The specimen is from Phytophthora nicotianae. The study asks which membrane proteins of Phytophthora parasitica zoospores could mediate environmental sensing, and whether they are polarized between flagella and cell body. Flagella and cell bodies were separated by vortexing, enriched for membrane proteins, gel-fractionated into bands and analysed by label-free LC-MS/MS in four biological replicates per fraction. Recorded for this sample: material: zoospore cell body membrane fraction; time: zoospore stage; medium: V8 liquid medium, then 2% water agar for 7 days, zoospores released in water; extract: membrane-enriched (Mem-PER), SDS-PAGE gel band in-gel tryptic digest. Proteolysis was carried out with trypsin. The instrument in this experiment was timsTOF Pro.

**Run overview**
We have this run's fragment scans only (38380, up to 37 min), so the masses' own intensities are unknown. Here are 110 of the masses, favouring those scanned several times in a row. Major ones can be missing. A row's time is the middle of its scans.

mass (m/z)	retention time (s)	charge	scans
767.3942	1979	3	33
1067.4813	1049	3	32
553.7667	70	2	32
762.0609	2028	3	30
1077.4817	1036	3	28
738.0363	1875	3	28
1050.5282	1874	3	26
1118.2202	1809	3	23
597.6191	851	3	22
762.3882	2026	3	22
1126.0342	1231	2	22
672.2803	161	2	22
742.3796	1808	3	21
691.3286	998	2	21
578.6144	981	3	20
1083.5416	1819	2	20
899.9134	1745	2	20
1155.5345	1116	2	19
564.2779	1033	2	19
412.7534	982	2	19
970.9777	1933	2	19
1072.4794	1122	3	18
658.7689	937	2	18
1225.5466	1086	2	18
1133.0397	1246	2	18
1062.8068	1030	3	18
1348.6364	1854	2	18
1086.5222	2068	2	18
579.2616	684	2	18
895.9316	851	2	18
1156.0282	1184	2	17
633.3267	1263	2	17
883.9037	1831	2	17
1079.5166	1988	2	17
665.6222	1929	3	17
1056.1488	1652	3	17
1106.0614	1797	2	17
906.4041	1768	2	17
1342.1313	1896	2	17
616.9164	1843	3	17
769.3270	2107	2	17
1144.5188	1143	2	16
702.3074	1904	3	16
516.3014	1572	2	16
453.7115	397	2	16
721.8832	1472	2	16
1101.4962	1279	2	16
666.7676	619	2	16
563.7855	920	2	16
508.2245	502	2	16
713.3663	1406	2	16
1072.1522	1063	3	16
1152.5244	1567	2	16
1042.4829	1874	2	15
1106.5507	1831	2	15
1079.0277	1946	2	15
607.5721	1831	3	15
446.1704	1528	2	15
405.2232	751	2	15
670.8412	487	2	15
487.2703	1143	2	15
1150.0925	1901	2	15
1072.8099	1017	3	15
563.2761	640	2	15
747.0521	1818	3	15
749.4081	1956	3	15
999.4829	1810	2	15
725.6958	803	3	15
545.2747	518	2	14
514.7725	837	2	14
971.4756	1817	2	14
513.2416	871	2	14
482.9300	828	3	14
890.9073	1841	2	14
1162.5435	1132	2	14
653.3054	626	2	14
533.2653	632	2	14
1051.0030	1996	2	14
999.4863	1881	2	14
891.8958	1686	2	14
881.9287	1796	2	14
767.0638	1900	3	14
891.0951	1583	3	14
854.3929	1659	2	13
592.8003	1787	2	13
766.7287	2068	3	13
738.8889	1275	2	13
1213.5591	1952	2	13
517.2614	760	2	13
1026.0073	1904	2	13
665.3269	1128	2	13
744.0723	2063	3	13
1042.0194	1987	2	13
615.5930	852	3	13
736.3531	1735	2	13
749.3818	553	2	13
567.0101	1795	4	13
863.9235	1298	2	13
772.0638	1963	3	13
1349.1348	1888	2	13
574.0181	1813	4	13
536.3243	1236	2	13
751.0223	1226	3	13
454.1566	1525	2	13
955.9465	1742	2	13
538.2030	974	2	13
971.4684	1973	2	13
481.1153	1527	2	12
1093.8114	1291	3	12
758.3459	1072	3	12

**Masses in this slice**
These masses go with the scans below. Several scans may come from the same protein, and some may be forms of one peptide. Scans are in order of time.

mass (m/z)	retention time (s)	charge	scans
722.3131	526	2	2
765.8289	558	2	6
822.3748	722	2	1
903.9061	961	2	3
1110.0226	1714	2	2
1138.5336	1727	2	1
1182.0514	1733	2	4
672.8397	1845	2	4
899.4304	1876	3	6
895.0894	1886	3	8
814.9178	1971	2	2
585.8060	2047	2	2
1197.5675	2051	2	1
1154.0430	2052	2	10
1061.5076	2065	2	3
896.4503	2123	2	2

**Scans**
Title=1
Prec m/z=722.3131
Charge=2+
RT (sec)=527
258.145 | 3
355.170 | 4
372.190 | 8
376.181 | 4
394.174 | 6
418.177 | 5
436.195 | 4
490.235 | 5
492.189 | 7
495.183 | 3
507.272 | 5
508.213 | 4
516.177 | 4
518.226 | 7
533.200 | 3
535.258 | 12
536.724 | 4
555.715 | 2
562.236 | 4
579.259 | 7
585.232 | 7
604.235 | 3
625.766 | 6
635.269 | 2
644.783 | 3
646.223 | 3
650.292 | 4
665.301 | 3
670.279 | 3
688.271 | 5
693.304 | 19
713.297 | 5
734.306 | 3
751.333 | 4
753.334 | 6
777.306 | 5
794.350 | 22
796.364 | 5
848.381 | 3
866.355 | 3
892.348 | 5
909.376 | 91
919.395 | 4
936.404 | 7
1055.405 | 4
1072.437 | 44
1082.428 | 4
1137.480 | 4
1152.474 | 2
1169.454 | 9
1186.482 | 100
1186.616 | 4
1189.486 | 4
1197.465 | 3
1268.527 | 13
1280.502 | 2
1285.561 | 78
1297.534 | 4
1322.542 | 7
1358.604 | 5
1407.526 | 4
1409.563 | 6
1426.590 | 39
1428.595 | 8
First choice: SAVNYDTNANSC(cam)K (very high)
Annotation:
- 394.17: y3
- 508.21: y4
- 579.26: y5
- 693.30: y6
- 794.35: y7
- 909.38: y8
- 1072.44: y9
- 536.72: y9 2+
- 1186.48: y10
- 1285.56: y11
- 258.15: b3
- 372.19: b4
- 535.26: b5
- 751.33: b7
- 936.40: b9
- 1137.48: b11
- 1297.53: b12
- 562.24: y5-NH3
- 777.31: y7-NH3
- 892.35: y8-NH3
- 1055.41: y9-NH3
- 1169.45: y10-NH3
- 585.23: y10-NH3 2+
- 1268.53: y11-NH3
- 670.28: y12-NH3 2+
- 518.23: b5-NH3
- 734.31: b7-NH3
- 919.40: b9-NH3
- 1280.50: b12-NH3
- 713.30: precursor-H2O 2+

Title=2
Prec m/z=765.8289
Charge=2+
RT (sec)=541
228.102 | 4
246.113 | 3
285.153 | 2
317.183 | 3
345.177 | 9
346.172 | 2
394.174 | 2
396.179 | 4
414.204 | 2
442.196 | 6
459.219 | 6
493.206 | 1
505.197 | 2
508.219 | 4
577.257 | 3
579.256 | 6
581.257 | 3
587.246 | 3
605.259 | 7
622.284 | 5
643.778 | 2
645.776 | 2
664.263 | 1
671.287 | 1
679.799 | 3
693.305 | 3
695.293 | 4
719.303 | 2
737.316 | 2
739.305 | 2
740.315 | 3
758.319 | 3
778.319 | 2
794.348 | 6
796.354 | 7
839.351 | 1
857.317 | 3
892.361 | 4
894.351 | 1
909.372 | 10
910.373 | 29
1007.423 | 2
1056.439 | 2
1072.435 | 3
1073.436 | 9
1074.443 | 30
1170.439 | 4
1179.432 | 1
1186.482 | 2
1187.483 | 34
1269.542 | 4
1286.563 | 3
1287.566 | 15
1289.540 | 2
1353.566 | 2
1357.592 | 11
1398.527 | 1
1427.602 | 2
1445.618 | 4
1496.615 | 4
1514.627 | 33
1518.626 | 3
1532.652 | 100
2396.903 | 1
Relative to scan 1, the neutral mass is about 87.03 Da heavier. The peaks in common include scan 1's y3, y4, y5, y6, y7, y8, y9 and y10. Shifted by that mass: that scan's b3 to 345.18 (b4 here), b4 to 459.22 (b5 here), b5 to 622.28 (b6 here).
First choice: SSAVNYDTNANSC(cam)K (very high)
Annotation:
- 394.17: y3
- 508.22: y4
- 579.26: y5
- 693.31: y6
- 794.35: y7
- 909.37: y8
- 1072.44: y9
- 1186.48: y10
- 246.11: b3
- 345.18: b4
- 459.22: b5
- 622.28: b6
- 737.32: b7
- 892.36: y8-NH3
- 228.10: b3-H2O
- 442.20: b5-NH3
- 605.26: b6-NH3
- 719.30: b7-H2O
- 317.18: a4

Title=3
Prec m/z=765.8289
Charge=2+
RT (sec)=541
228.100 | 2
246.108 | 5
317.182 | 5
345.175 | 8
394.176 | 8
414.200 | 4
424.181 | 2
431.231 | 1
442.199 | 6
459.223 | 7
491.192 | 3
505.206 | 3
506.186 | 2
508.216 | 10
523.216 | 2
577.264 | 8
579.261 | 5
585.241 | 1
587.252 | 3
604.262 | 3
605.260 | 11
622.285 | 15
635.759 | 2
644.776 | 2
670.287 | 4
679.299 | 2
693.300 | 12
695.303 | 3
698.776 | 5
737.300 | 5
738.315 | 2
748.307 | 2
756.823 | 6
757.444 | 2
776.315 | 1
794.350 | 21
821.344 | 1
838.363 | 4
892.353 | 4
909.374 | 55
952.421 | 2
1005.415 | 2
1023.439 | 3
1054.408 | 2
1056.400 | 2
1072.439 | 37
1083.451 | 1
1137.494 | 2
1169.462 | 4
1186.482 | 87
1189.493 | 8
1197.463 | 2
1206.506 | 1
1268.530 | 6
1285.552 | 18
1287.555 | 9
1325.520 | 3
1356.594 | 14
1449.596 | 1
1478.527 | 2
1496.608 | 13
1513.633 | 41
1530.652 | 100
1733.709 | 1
Same precursor as scan 2 and at about the same time. Shared peaks include scan 2's y3, y4, y5, y6, y7, y8, y9 and y10.
First choice: SSAVNYDTNANSC(cam)K (very high)
Annotation:
- 394.18: y3
- 508.22: y4
- 579.26: y5
- 693.30: y6
- 794.35: y7
- 909.37: y8
- 1072.44: y9
- 1186.48: y10
- 1285.55: y11
- 1356.59: y12
- 246.11: b3
- 345.18: b4
- 459.22: b5
- 622.29: b6
- 737.30: b7
- 838.36: b8
- 1023.44: b10
- 1137.49: b11
- 491.19: y4-NH3
- 892.35: y8-NH3
- 1054.41: y9-H2O
- 1169.46: y10-NH3
- 585.24: y10-NH3 2+
- 1268.53: y11-NH3
- 670.29: y12-NH3 2+
- 228.10: b3-H2O
- 442.20: b5-NH3
- 604.26: b6-H2O
- 605.26: b6-NH3
- 821.34: b8-NH3
- 1005.42: b10-H2O
- 1206.51: b12-H2O
- 317.18: a4
- 756.82: precursor-H2O 2+
- 1530.65: precursor

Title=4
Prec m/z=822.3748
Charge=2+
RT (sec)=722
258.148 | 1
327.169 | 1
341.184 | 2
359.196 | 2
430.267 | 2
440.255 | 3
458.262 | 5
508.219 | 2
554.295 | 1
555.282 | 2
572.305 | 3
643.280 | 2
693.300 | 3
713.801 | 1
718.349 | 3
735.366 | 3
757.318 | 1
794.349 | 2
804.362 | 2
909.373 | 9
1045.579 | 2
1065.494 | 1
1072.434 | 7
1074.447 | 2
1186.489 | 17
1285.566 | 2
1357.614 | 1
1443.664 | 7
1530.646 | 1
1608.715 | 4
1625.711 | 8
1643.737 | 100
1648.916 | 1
Against scan 2, the neutral mass is about 113.09 Da heavier. Recurring here: scan 2's y4, y6, y7, y8, y9 and y10. Shifted by that mass: that scan's b3 to 359.20 (b4 here), b4 to 458.26 (b5 here), b5 to 572.31 (b6 here), b6 to 735.37 (b7 here).
First choice: LSSAVNYDTNANSC(cam)K (very high)
Annotation:
- 508.22: y4
- 693.30: y6
- 794.35: y7
- 909.37: y8
- 1072.43: y9
- 1186.49: y10
- 1285.57: y11
- 643.28: y11 2+
- 1530.65: y14
- 359.20: b4
- 458.26: b5
- 572.31: b6
- 735.37: b7
- 1065.49: b10
- 713.80: y13-NH3 2+
- 757.32: y14-NH3 2+
- 341.18: b4-H2O
- 440.26: b5-H2O
- 554.30: b6-H2O
- 555.28: b6-NH3
- 718.35: b7-NH3
- 430.27: a5
- 1643.74: precursor

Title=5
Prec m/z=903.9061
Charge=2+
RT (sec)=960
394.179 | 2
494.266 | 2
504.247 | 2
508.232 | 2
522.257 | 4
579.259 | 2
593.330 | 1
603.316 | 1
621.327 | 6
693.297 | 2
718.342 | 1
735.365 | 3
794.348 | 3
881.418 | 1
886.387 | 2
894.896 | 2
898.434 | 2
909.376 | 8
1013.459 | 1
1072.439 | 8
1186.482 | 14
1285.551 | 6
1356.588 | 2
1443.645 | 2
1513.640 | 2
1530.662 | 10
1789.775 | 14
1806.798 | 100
Against scan 4, this peptide measures about 163.06 Da heavier. The peaks in common include that scan's y6, y7, y8, y9, y10, y11 and y14. Moved by the same mass: scan 4's b4 to 522.26 (b5 here), b5 to 621.33 (b6 here), b6 to 735.37 (b7 here), b7 to 898.43 (b8 here).
First choice: YLSSAVNYDTNANSC(cam)K (very high)
Annotation:
- 394.18: y3
- 579.26: y5
- 693.30: y6
- 794.35: y7
- 909.38: y8
- 1072.44: y9
- 1186.48: y10
- 1285.55: y11
- 1356.59: y12
- 1530.66: y14
- 522.26: b5
- 621.33: b6
- 735.37: b7
- 898.43: b8
- 1013.46: b9
- 504.25: b5-H2O
- 603.32: b6-H2O
- 718.34: b7-NH3
- 494.27: a5
- 593.33: a6
- 894.90: precursor-H2O 2+
- 1806.80: precursor

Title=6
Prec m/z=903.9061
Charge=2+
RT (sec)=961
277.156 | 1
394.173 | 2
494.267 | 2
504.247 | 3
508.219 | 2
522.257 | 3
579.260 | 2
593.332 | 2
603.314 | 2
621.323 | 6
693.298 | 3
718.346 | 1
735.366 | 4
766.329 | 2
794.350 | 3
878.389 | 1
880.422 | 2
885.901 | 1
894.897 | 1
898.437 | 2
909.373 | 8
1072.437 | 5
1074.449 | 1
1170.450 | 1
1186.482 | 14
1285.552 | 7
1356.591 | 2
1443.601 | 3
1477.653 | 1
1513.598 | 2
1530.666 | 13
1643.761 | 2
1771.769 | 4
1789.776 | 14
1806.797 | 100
Same precursor as scan 5 and at about the same time. The peaks in common include scan 5's y6, y7, y8, y9, y10, y11, y12 and y14.
First choice: YLSSAVNYDTNANSC(cam)K (very high)
Annotation:
- 394.17: y3
- 508.22: y4
- 579.26: y5
- 693.30: y6
- 794.35: y7
- 909.37: y8
- 1072.44: y9
- 1186.48: y10
- 1285.55: y11
- 1356.59: y12
- 1443.60: y13
- 1530.67: y14
- 1643.76: y15
- 277.16: b2
- 522.26: b5
- 621.32: b6
- 735.37: b7
- 898.44: b8
- 504.25: b5-H2O
- 603.31: b6-H2O
- 718.35: b7-NH3
- 880.42: b8-H2O
- 593.33: a6
- 894.90: precursor-H2O 2+
- 1806.80: precursor

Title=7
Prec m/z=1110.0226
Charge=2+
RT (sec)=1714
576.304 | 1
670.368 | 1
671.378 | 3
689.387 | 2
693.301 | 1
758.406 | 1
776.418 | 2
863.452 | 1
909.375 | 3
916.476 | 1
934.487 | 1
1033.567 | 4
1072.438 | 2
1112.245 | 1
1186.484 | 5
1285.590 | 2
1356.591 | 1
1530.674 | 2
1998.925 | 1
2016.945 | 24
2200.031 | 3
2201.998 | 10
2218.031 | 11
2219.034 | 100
Against scan 5, the neutral mass is about 412.23 Da heavier. The peaks in common include scan 5's y6, y8, y9, y10 and y12. Moved by the same mass: scan 5's b5 to 934.49 (b9 here), b6 to 1033.57 (b10 here).
First choice: TTPLYLSSAVNYDTNANSC(cam)K (very high)
Annotation:
- 693.30: y6
- 909.38: y8
- 1072.44: y9
- 1186.48: y10
- 1356.59: y12
- 2016.95: y18
- 576.30: b5
- 689.39: b6
- 776.42: b7
- 863.45: b8
- 934.49: b9
- 1033.57: b10
- 1998.93: y18-H2O
- 671.38: b6-H2O
- 758.41: b7-H2O
- 916.48: b9-H2O
- 2219.03: precursor

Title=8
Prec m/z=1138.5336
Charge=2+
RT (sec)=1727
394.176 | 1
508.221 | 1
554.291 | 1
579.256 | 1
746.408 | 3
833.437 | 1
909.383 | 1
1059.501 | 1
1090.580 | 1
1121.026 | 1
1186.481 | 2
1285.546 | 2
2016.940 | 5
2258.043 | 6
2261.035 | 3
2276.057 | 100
Relative to scan 7, this peptide measures about 57.02 Da heavier. Shared peaks include that scan's y8, y10 and y18. Shifted by that mass: that scan's b6 to 746.41 (b7 here), b7 to 833.44 (b8 here), b10 to 1090.58 (b11 here).
First choice: GTTPLYLSSAVNYDTNANSC(cam)K (very high)
Annotation:
- 394.18: y3
- 508.22: y4
- 579.26: y5
- 909.38: y8
- 1186.48: y10
- 1285.55: y11
- 2016.94: y18
- 1059.50: y19 2+
- 746.41: b7
- 833.44: b8
- 1090.58: b11
- 2276.06: precursor

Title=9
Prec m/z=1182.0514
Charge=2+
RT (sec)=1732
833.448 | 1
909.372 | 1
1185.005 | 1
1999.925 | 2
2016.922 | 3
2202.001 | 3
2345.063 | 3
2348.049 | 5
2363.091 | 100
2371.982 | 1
Compared with scan 8, the neutral mass is about 87.04 Da heavier. Recurring here: that scan's y8 and y18. Moved by the same mass: that scan's b7 to 833.45 (b8 here).
First choice: SGTTPLYLSSAVNYDTNANSC(cam)K (low)
Annotation:
- 909.37: y8
- 2016.92: y18
- 833.45: b8
- 1999.93: y18-NH3
- 2202.00: y20-NH3
- 2363.09: precursor

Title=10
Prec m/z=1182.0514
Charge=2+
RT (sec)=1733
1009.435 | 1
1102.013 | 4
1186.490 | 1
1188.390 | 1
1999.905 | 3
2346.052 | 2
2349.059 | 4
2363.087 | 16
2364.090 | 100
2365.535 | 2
First choice: SGTTPLYLSSAVNYDTNANSC(cam)K (low)
Annotation:
- 1186.49: y10
- 1999.91: y18-NH3
- 2363.09: precursor

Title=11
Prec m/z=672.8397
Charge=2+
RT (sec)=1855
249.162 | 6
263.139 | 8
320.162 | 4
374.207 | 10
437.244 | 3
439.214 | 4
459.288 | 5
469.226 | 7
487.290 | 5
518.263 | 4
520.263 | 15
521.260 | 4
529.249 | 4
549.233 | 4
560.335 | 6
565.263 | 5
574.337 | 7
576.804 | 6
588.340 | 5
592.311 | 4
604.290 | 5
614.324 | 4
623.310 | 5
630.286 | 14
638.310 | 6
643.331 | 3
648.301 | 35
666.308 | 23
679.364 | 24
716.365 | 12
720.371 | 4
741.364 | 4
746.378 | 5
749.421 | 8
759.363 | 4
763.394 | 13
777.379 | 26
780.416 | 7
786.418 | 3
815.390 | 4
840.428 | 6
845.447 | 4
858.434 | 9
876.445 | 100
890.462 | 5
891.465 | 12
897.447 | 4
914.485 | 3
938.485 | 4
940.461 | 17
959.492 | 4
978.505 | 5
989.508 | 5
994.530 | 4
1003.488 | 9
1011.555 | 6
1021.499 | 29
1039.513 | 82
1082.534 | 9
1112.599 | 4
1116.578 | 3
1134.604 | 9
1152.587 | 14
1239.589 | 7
First choice: VYGSGTTPLYLSS (very high)
Annotation:
- 469.23: y4
- 679.36: y6
- 780.42: y7
- 938.49: y9
- 1082.53: y11
- 263.14: b2
- 320.16: b3
- 565.26: b6
- 666.31: b7
- 876.45: b9
- 1039.51: b10
- 1152.59: b11
- 648.30: b7-H2O
- 858.43: b9-H2O
- 1021.50: b10-H2O
- 638.31: a7
- 374.21: int. PLY
- 487.29: int. PLYL

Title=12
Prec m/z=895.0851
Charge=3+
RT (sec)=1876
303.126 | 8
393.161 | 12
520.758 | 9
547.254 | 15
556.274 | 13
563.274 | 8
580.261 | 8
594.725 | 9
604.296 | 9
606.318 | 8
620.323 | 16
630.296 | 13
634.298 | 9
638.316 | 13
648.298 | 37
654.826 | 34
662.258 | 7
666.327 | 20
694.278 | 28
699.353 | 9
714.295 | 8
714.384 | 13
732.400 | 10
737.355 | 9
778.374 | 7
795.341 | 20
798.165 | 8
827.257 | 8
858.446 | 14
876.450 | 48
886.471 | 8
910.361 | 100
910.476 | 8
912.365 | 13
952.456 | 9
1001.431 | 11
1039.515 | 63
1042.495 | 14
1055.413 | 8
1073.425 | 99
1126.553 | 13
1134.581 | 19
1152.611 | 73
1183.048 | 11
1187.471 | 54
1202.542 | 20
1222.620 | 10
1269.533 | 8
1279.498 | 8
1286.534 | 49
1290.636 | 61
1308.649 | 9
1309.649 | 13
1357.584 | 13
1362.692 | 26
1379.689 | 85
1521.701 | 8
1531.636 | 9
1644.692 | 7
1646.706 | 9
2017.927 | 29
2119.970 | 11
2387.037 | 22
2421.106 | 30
Compared with scan 11, this peptide measures about 1338.57 Da heavier. Recurring here: that scan's b9, b10 and b11. Moved by the same mass: scan 11's y6 to 2017.93 (y18 here), y11 to 2421.11 (y23 here).
First choice: VYGSGTTPLYLSSAVNYDTNAN(deam)SC(cam)K (low) / VYGSGTTPLYLSSAVNYDTN(deam)ANSC(cam)K (low)
Annotation, taking the likeliest candidate:
- 694.28: y6
- 795.34: y7
- 910.36: y8
- 1073.43: y9
- 1187.47: y10
- 1286.53: y11
- 1357.58: y12
- 1531.64: y14
- 2017.93: y18
- 2421.11: y23
- 876.45: b9
- 1039.52: b10
- 1152.61: b11
- 1055.41: y9-H2O
- 714.30: y13-NH3 2+
- 1202.54: y23-NH3 2+
- 547.25: b6-H2O
- 648.30: b7-H2O
- 858.45: b9-H2O
- 1134.58: b11-H2O
- 1308.65: b13-H2O
- 1379.69: b14-H2O
- 1309.65: b13-H2O iso1

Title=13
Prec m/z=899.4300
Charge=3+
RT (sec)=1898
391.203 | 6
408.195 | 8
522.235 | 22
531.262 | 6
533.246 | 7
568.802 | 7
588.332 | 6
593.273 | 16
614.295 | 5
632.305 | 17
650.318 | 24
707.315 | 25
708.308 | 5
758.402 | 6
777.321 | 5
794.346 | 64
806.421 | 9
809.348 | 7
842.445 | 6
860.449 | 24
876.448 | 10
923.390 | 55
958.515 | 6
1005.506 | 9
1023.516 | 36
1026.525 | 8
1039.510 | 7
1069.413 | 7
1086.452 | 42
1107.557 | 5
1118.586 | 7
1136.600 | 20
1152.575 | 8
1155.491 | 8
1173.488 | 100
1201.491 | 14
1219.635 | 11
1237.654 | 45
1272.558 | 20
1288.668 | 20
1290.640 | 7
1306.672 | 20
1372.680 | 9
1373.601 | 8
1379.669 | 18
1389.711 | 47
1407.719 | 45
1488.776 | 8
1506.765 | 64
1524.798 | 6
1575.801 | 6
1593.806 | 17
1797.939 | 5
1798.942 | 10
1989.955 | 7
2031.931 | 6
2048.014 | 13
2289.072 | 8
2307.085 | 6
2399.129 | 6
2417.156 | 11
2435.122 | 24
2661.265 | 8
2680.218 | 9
First choice: VYGSGTTPLYLSSAVNYDTNANSC(pam)K (very low)
Annotation:
- 408.20: y3
- 522.24: y4
- 593.27: y5
- 707.32: y6
- 923.39: y8
- 1086.45: y9
- 876.45: b9
- 1039.51: b10
- 1989.96: b19
- 2289.07: b22

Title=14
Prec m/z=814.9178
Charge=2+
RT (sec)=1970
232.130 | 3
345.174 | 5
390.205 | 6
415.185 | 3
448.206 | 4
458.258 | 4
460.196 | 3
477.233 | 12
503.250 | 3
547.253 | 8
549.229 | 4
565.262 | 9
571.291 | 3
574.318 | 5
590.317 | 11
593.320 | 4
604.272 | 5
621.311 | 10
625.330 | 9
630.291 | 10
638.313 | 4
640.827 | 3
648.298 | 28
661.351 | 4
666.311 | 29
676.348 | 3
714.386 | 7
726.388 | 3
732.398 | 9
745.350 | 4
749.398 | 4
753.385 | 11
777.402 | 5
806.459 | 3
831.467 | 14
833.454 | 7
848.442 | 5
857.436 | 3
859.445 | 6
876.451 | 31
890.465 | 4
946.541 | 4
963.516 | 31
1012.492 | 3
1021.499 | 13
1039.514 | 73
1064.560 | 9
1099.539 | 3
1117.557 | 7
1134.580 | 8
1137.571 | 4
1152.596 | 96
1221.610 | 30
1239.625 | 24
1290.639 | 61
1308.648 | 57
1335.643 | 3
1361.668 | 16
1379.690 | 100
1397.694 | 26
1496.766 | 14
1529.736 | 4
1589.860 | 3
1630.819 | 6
Compared with scan 11, this peptide measures about 284.16 Da heavier. The peaks in common include that scan's b6, b7, b9, b10 and b11. Shifted by that mass: scan 11's y4 to 753.39 (y7 here), y6 to 963.52 (y9 here), y7 to 1064.56 (y10 here).
First choice: VYGSGTTPLYLSSAVN (very high)
Annotation:
- 232.13: y2
- 390.21: y4
- 477.23: y5
- 590.32: y6
- 753.39: y7
- 963.52: y9
- 1064.56: y10
- 1529.74: y15
- 565.26: b6
- 666.31: b7
- 876.45: b9
- 1039.51: b10
- 1152.60: b11
- 1239.63: b12
- 1397.69: b14
- 1496.77: b15
- 848.44: y8-H2O
- 547.25: b6-H2O
- 648.30: b7-H2O
- 745.35: b8-H2O
- 1021.50: b10-H2O
- 1134.58: b11-H2O
- 1221.61: b12-H2O
- 1308.65: b13-H2O
- 1379.69: b14-H2O
- 638.31: a7

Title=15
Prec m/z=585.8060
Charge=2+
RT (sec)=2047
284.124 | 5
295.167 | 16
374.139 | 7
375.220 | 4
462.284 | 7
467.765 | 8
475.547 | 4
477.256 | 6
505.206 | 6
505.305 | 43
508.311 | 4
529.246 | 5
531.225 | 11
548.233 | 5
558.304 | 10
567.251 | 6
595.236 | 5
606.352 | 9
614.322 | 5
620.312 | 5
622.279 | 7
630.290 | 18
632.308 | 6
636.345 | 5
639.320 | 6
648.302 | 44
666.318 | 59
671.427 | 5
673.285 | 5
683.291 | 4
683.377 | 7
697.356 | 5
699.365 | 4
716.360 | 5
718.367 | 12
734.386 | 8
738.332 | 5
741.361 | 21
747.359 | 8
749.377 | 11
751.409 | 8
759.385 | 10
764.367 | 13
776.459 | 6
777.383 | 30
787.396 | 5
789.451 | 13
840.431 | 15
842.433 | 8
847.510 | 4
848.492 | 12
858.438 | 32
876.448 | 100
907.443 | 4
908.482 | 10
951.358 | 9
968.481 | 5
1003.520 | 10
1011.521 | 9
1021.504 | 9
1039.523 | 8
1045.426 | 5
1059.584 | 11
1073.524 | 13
Compared with scan 11, the neutral mass is about 174.07 Da lighter. Recurring here: that scan's b7, b9 and b10. Moved by the same mass: scan 11's y4 to 295.17 (y2 here), y6 to 505.31 (y4 here), y7 to 606.35 (y5 here), y11 to 908.48 (y9 here).
First choice: VYGSGTTPLYL (very high)
Annotation:
- 295.17: y2
- 505.31: y4
- 606.35: y5
- 908.48: y9
- 666.32: b7
- 876.45: b9
- 1039.52: b10
- 648.30: b7-H2O
- 858.44: b9-H2O
- 1021.50: b10-H2O
- 1011.52: a10

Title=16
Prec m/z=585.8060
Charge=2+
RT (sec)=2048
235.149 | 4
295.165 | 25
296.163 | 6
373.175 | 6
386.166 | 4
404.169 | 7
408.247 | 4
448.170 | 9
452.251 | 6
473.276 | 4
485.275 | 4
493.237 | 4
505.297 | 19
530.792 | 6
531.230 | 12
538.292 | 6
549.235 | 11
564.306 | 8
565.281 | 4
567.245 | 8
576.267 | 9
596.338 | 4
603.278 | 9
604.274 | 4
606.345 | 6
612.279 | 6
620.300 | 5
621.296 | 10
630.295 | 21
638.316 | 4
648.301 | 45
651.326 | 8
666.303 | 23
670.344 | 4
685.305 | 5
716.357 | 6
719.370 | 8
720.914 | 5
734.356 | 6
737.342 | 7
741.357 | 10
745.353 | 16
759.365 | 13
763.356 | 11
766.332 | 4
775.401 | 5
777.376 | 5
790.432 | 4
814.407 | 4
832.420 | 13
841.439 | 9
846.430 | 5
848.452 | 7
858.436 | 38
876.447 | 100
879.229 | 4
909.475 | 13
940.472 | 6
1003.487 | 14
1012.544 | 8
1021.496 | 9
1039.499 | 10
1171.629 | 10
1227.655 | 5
The same precursor as scan 15 and at about the same time. The peaks in common include scan 15's b7, b9, y2, y4 and y5.
First choice: VYGSGTTPLYL (very high)
Annotation:
- 295.17: y2
- 408.25: y3
- 505.30: y4
- 606.35: y5
- 666.30: b7
- 763.36: b8
- 876.45: b9
- 1039.50: b10
- 648.30: b7-H2O
- 745.35: b8-H2O
- 858.44: b9-H2O
- 1021.50: b10-H2O

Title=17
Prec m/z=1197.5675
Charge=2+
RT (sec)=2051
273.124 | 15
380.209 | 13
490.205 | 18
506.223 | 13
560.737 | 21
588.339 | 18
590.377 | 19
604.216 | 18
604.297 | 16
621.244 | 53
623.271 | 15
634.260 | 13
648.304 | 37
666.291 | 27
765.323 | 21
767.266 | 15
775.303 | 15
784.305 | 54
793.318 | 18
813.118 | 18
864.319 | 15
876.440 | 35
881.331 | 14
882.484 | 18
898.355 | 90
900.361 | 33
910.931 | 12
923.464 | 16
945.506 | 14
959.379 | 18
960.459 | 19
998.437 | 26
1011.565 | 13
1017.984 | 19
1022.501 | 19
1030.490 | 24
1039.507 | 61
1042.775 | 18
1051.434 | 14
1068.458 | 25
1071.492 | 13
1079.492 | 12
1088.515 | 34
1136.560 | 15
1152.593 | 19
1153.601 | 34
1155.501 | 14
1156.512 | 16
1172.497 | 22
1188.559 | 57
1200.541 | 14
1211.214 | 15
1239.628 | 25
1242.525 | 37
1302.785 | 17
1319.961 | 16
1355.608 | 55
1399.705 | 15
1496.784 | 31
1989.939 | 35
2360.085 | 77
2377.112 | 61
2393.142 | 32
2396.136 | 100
Compared with scan 14, the neutral mass is about 765.30 Da heavier. Shared peaks include scan 14's b9, b10, b11, b12 and b15. Shifted by that mass: scan 14's y4 to 1155.50 (y11 here), y5 to 1242.53 (y12 here), y6 to 1355.61 (y13 here).
First choice: VYGSGTTPLYLSSAVNYDTNANS (high)
Annotation:
- 506.22: y5
- 621.24: y6
- 784.31: y7
- 898.36: y8
- 1068.46: y10
- 1155.50: y11
- 1242.53: y12
- 1355.61: y13
- 876.44: b9
- 1039.51: b10
- 1152.59: b11
- 1239.63: b12
- 1496.78: b15
- 1989.94: b19
- 273.12: y3-H2O
- 604.22: y6-NH3
- 881.33: y8-NH3
- 1051.43: y10-NH3
- 648.30: b7-H2O
- 1188.56: precursor-H2O 2+
- 1156.51: y11 iso1

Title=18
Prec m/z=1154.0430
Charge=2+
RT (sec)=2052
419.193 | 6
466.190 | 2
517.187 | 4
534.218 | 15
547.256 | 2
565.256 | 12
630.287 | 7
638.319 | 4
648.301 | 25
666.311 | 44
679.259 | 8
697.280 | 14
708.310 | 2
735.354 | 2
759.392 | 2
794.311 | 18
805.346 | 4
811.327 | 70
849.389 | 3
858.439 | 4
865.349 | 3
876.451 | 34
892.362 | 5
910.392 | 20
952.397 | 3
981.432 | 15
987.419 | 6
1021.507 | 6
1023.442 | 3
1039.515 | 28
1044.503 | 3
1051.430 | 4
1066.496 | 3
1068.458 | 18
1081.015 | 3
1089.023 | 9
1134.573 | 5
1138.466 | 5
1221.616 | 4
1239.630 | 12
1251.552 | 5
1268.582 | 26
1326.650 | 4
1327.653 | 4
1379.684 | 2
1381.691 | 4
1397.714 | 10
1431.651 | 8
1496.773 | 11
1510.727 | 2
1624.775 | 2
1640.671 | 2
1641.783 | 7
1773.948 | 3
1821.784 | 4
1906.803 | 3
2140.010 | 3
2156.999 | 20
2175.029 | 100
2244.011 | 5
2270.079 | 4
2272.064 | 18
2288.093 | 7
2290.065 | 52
Relative to scan 17, this peptide measures about 87.05 Da lighter. Recurring here: that scan's b9, b10, b12 and b15. Shifted by that mass: scan 17's y11 to 1068.46 (y10 here), y13 to 1268.58 (y12 here).
First choice: VYGSGTTPLYLSSAVNYDTNAN (very high)
Annotation:
- 419.19: y4
- 534.22: y5
- 697.28: y6
- 811.33: y7
- 910.39: y8
- 981.43: y9
- 1068.46: y10
- 1268.58: y12
- 1431.65: y13
- 1641.78: y15
- 565.26: b6
- 666.31: b7
- 876.45: b9
- 1039.52: b10
- 1239.63: b12
- 1326.65: b13
- 1397.71: b14
- 1496.77: b15
- 2175.03: b21
- 517.19: y5-NH3
- 794.31: y7-NH3
- 1051.43: y10-NH3
- 1138.47: y11-NH3
- 1251.55: y12-NH3
- 1624.78: y15-NH3
- 547.26: b6-H2O
- 648.30: b7-H2O
- 858.44: b9-H2O
- 1021.51: b10-H2O
- 1134.57: b11-H2O
- 1221.62: b12-H2O
- 1379.68: b14-H2O
- 2157.00: b21-H2O
- 638.32: a7
- 1327.65: b13 iso1

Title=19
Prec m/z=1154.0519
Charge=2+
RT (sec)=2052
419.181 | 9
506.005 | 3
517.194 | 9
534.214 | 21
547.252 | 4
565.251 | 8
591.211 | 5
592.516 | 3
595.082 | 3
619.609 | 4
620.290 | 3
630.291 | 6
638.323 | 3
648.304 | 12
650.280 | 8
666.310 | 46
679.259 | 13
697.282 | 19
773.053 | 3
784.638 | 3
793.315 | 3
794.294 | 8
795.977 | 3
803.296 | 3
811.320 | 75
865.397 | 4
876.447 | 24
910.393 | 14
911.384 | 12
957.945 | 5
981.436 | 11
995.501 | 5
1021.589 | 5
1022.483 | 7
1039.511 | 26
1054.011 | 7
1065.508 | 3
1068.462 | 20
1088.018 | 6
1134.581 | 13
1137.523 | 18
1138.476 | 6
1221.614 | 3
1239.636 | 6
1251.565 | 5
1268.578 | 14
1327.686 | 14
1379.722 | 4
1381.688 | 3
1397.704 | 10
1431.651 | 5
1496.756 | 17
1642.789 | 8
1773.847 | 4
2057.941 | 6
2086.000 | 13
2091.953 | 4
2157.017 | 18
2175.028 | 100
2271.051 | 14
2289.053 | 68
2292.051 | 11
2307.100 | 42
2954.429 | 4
The same precursor as scan 18 and at about the same time. Recurring here: that scan's y5, y6, y7, y8, y9, y10, y12 and y13.
First choice: VYGSGTTPLYLSSAVNYDTNAN (very high)
Annotation:
- 419.18: y4
- 534.21: y5
- 697.28: y6
- 811.32: y7
- 910.39: y8
- 981.44: y9
- 1068.46: y10
- 1268.58: y12
- 1431.65: y13
- 565.25: b6
- 666.31: b7
- 876.45: b9
- 1039.51: b10
- 1239.64: b12
- 1397.70: b14
- 1496.76: b15
- 1773.85: b17
- 2175.03: b21
- 517.19: y5-NH3
- 679.26: y6-H2O
- 793.32: y7-H2O
- 794.29: y7-NH3
- 1138.48: y11-NH3
- 1251.57: y12-NH3
- 547.25: b6-H2O
- 648.30: b7-H2O
- 1134.58: b11-H2O
- 1221.61: b12-H2O
- 2086.00: b20-H2O
- 2157.02: b21-H2O

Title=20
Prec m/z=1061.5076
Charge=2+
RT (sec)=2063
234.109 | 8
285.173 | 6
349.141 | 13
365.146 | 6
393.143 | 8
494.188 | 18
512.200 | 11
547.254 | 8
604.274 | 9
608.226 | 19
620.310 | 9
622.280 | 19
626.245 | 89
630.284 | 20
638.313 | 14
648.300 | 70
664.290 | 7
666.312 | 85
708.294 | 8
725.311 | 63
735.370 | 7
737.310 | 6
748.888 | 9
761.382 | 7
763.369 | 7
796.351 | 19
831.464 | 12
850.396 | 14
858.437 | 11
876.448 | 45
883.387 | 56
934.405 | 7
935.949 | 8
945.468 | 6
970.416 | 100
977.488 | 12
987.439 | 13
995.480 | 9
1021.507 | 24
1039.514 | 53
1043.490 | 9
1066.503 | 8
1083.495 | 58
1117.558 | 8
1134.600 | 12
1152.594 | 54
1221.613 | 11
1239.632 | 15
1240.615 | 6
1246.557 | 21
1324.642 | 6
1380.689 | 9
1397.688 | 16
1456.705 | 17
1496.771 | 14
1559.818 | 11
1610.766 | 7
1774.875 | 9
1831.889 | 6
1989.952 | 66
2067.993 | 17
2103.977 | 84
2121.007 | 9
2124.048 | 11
Relative to scan 18, the neutral mass is about 185.07 Da lighter. Shared peaks include scan 18's b7, b9, b10, b12, b14 and b15. Shifted by that mass: scan 18's b21 to 1989.95 (b19 here), y5 to 349.14 (y3 here), y6 to 512.20 (y4 here), y7 to 626.25 (y5 here), y8 to 725.31 (y6 here).
First choice: VYGSGTTPLYLSSAVNYDTN (very high)
Annotation:
- 234.11: y2
- 349.14: y3
- 512.20: y4
- 626.25: y5
- 725.31: y6
- 796.35: y7
- 883.39: y8
- 970.42: y9
- 1083.50: y10
- 1246.56: y11
- 1456.71: y13
- 666.31: b7
- 763.37: b8
- 876.45: b9
- 1039.51: b10
- 1152.59: b11
- 1239.63: b12
- 1397.69: b14
- 1496.77: b15
- 1989.95: b19
- 494.19: y4-H2O
- 608.23: y5-H2O
- 708.29: y6-NH3
- 547.25: b6-H2O
- 648.30: b7-H2O
- 858.44: b9-H2O
- 1021.51: b10-H2O
- 1134.60: b11-H2O
- 1221.61: b12-H2O
- 638.31: a7
- 735.37: a8
- 365.15: int. YGSG
- 393.14: int. NYD

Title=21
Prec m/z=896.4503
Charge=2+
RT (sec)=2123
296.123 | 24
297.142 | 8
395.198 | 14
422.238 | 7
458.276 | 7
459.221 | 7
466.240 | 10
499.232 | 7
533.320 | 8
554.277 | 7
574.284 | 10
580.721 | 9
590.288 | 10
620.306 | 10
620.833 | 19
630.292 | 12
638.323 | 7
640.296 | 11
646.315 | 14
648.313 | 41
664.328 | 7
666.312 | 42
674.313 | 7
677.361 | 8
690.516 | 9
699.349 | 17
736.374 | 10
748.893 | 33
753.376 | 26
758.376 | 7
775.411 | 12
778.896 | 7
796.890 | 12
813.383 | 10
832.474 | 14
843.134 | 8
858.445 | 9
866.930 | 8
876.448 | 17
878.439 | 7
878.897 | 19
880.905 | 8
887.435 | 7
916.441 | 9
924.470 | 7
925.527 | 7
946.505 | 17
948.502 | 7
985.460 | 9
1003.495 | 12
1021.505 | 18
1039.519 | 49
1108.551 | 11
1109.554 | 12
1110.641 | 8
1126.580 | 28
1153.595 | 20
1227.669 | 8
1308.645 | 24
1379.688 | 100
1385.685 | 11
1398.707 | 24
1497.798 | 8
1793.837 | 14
Compared with scan 14, this peptide measures about 163.06 Da heavier. The peaks in common include scan 14's b7, b9 and b10. Shifted by that mass: that scan's y2 to 395.20 (y3 here), y5 to 640.30 (y6 here), y6 to 753.38 (y7 here), y7 to 916.44 (y8 here), y9 to 1126.58 (y10 here).
First choice: VYGSGTTPLYLSSAVNY (high)
Annotation:
- 296.12: y2
- 395.20: y3
- 640.30: y6
- 753.38: y7
- 916.44: y8
- 1126.58: y10
- 1385.69: y13
- 666.31: b7
- 876.45: b9
- 1039.52: b10
- 1108.55: y10-H2O
- 1109.55: y10-NH3
- 858.45: b9-H2O
- 1021.51: b10-H2O
- 1308.65: b13-H2O
- 1379.69: b14-H2O
- 887.44: precursor-H2O 2+

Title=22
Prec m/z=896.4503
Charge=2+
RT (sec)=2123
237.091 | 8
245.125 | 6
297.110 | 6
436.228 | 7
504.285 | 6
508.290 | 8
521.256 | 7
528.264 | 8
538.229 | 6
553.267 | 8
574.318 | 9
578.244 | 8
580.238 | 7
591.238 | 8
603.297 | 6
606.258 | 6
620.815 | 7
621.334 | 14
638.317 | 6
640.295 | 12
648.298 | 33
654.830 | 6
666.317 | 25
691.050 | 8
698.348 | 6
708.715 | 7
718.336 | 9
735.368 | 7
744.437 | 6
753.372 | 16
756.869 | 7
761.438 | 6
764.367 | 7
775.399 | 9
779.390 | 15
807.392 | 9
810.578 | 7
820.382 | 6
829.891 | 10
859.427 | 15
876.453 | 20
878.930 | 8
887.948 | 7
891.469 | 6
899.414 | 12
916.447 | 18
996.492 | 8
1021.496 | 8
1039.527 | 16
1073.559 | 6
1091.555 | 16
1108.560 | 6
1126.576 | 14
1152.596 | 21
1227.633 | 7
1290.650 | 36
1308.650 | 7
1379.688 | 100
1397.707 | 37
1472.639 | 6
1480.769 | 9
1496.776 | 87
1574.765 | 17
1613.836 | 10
The same precursor as scan 21 and at about the same time. Recurring here: scan 21's b7, b9, b10, y6, y7, y8 and y10.
First choice: VYGSGTTPLYLSSAVNY (very high)
Annotation:
- 553.27: y5
- 640.30: y6
- 753.37: y7
- 916.45: y8
- 1126.58: y10
- 1227.63: y11
- 666.32: b7
- 876.45: b9
- 1039.53: b10
- 1152.60: b11
- 1397.71: b14
- 1496.78: b15
- 735.37: y7-H2O
- 899.41: y8-NH3
- 1108.56: y10-H2O
- 245.13: b2-H2O
- 648.30: b7-H2O
- 1021.50: b10-H2O
- 1308.65: b13-H2O
- 1379.69: b14-H2O
- 638.32: a7
- 887.95: precursor-NH3 2+

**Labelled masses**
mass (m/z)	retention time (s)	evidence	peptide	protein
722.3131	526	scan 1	SAVNYDTNANSC(cam)K	Uncharacterized protein (A0A0W8CW84)
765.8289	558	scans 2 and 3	SSAVNYDTNANSC(cam)K	Uncharacterized protein (A0A0W8CW84)
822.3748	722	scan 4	LSSAVNYDTNANSC(cam)K	Uncharacterized protein (A0A0W8CW84)
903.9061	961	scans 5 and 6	YLSSAVNYDTNANSC(cam)K	Uncharacterized protein (A0A0W8CW84)
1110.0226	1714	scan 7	TTPLYLSSAVNYDTNANSC(cam)K	Uncharacterized protein (A0A0W8CW84)
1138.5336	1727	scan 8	GTTPLYLSSAVNYDTNANSC(cam)K	Uncharacterized protein (A0A0W8CW84)
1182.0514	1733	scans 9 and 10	SGTTPLYLSSAVNYDTNANSC(cam)K (uncertain)	Uncharacterized protein (A0A0W8CW84), if the peptide is right
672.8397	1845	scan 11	VYGSGTTPLYLSS	Uncharacterized protein (A0A0W8CW84)
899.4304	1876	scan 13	VYGSGTTPLYLSSAVNYDTNANSC(pam)K (only a guess)	Uncharacterized protein (A0A0W8CW84), if the peptide is right
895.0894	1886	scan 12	VYGSGTTPLYLSSAVNYDTNAN(deam)SC(cam)K (site uncertain)	Uncharacterized protein (A0A0W8CW84)
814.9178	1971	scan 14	VYGSGTTPLYLSSAVN	Uncharacterized protein (A0A0W8CW84)
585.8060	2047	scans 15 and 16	VYGSGTTPLYL	Uncharacterized protein (A0A0W8CW84)
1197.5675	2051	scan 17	VYGSGTTPLYLSSAVNYDTNANS	Uncharacterized protein (A0A0W8CW84)
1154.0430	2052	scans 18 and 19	VYGSGTTPLYLSSAVNYDTNAN	Uncharacterized protein (A0A0W8CW84)
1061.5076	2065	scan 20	VYGSGTTPLYLSSAVNYDTN	Uncharacterized protein (A0A0W8CW84)
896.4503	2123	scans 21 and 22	VYGSGTTPLYLSSAVNY	Uncharacterized protein (A0A0W8CW84)

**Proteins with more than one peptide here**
- Scans 1, 2, 3, 4, 5, 6, 7, 8, 11, 12, 14, 15, 16, 17, 18, 19, 20, 21 and 22: 14 peptides of Uncharacterized protein (AM587_10004340, A0A0W8CW84). These scans cover residues 833-857 of its 3014 residues. Scans 9, 10 and 13 may belong here too.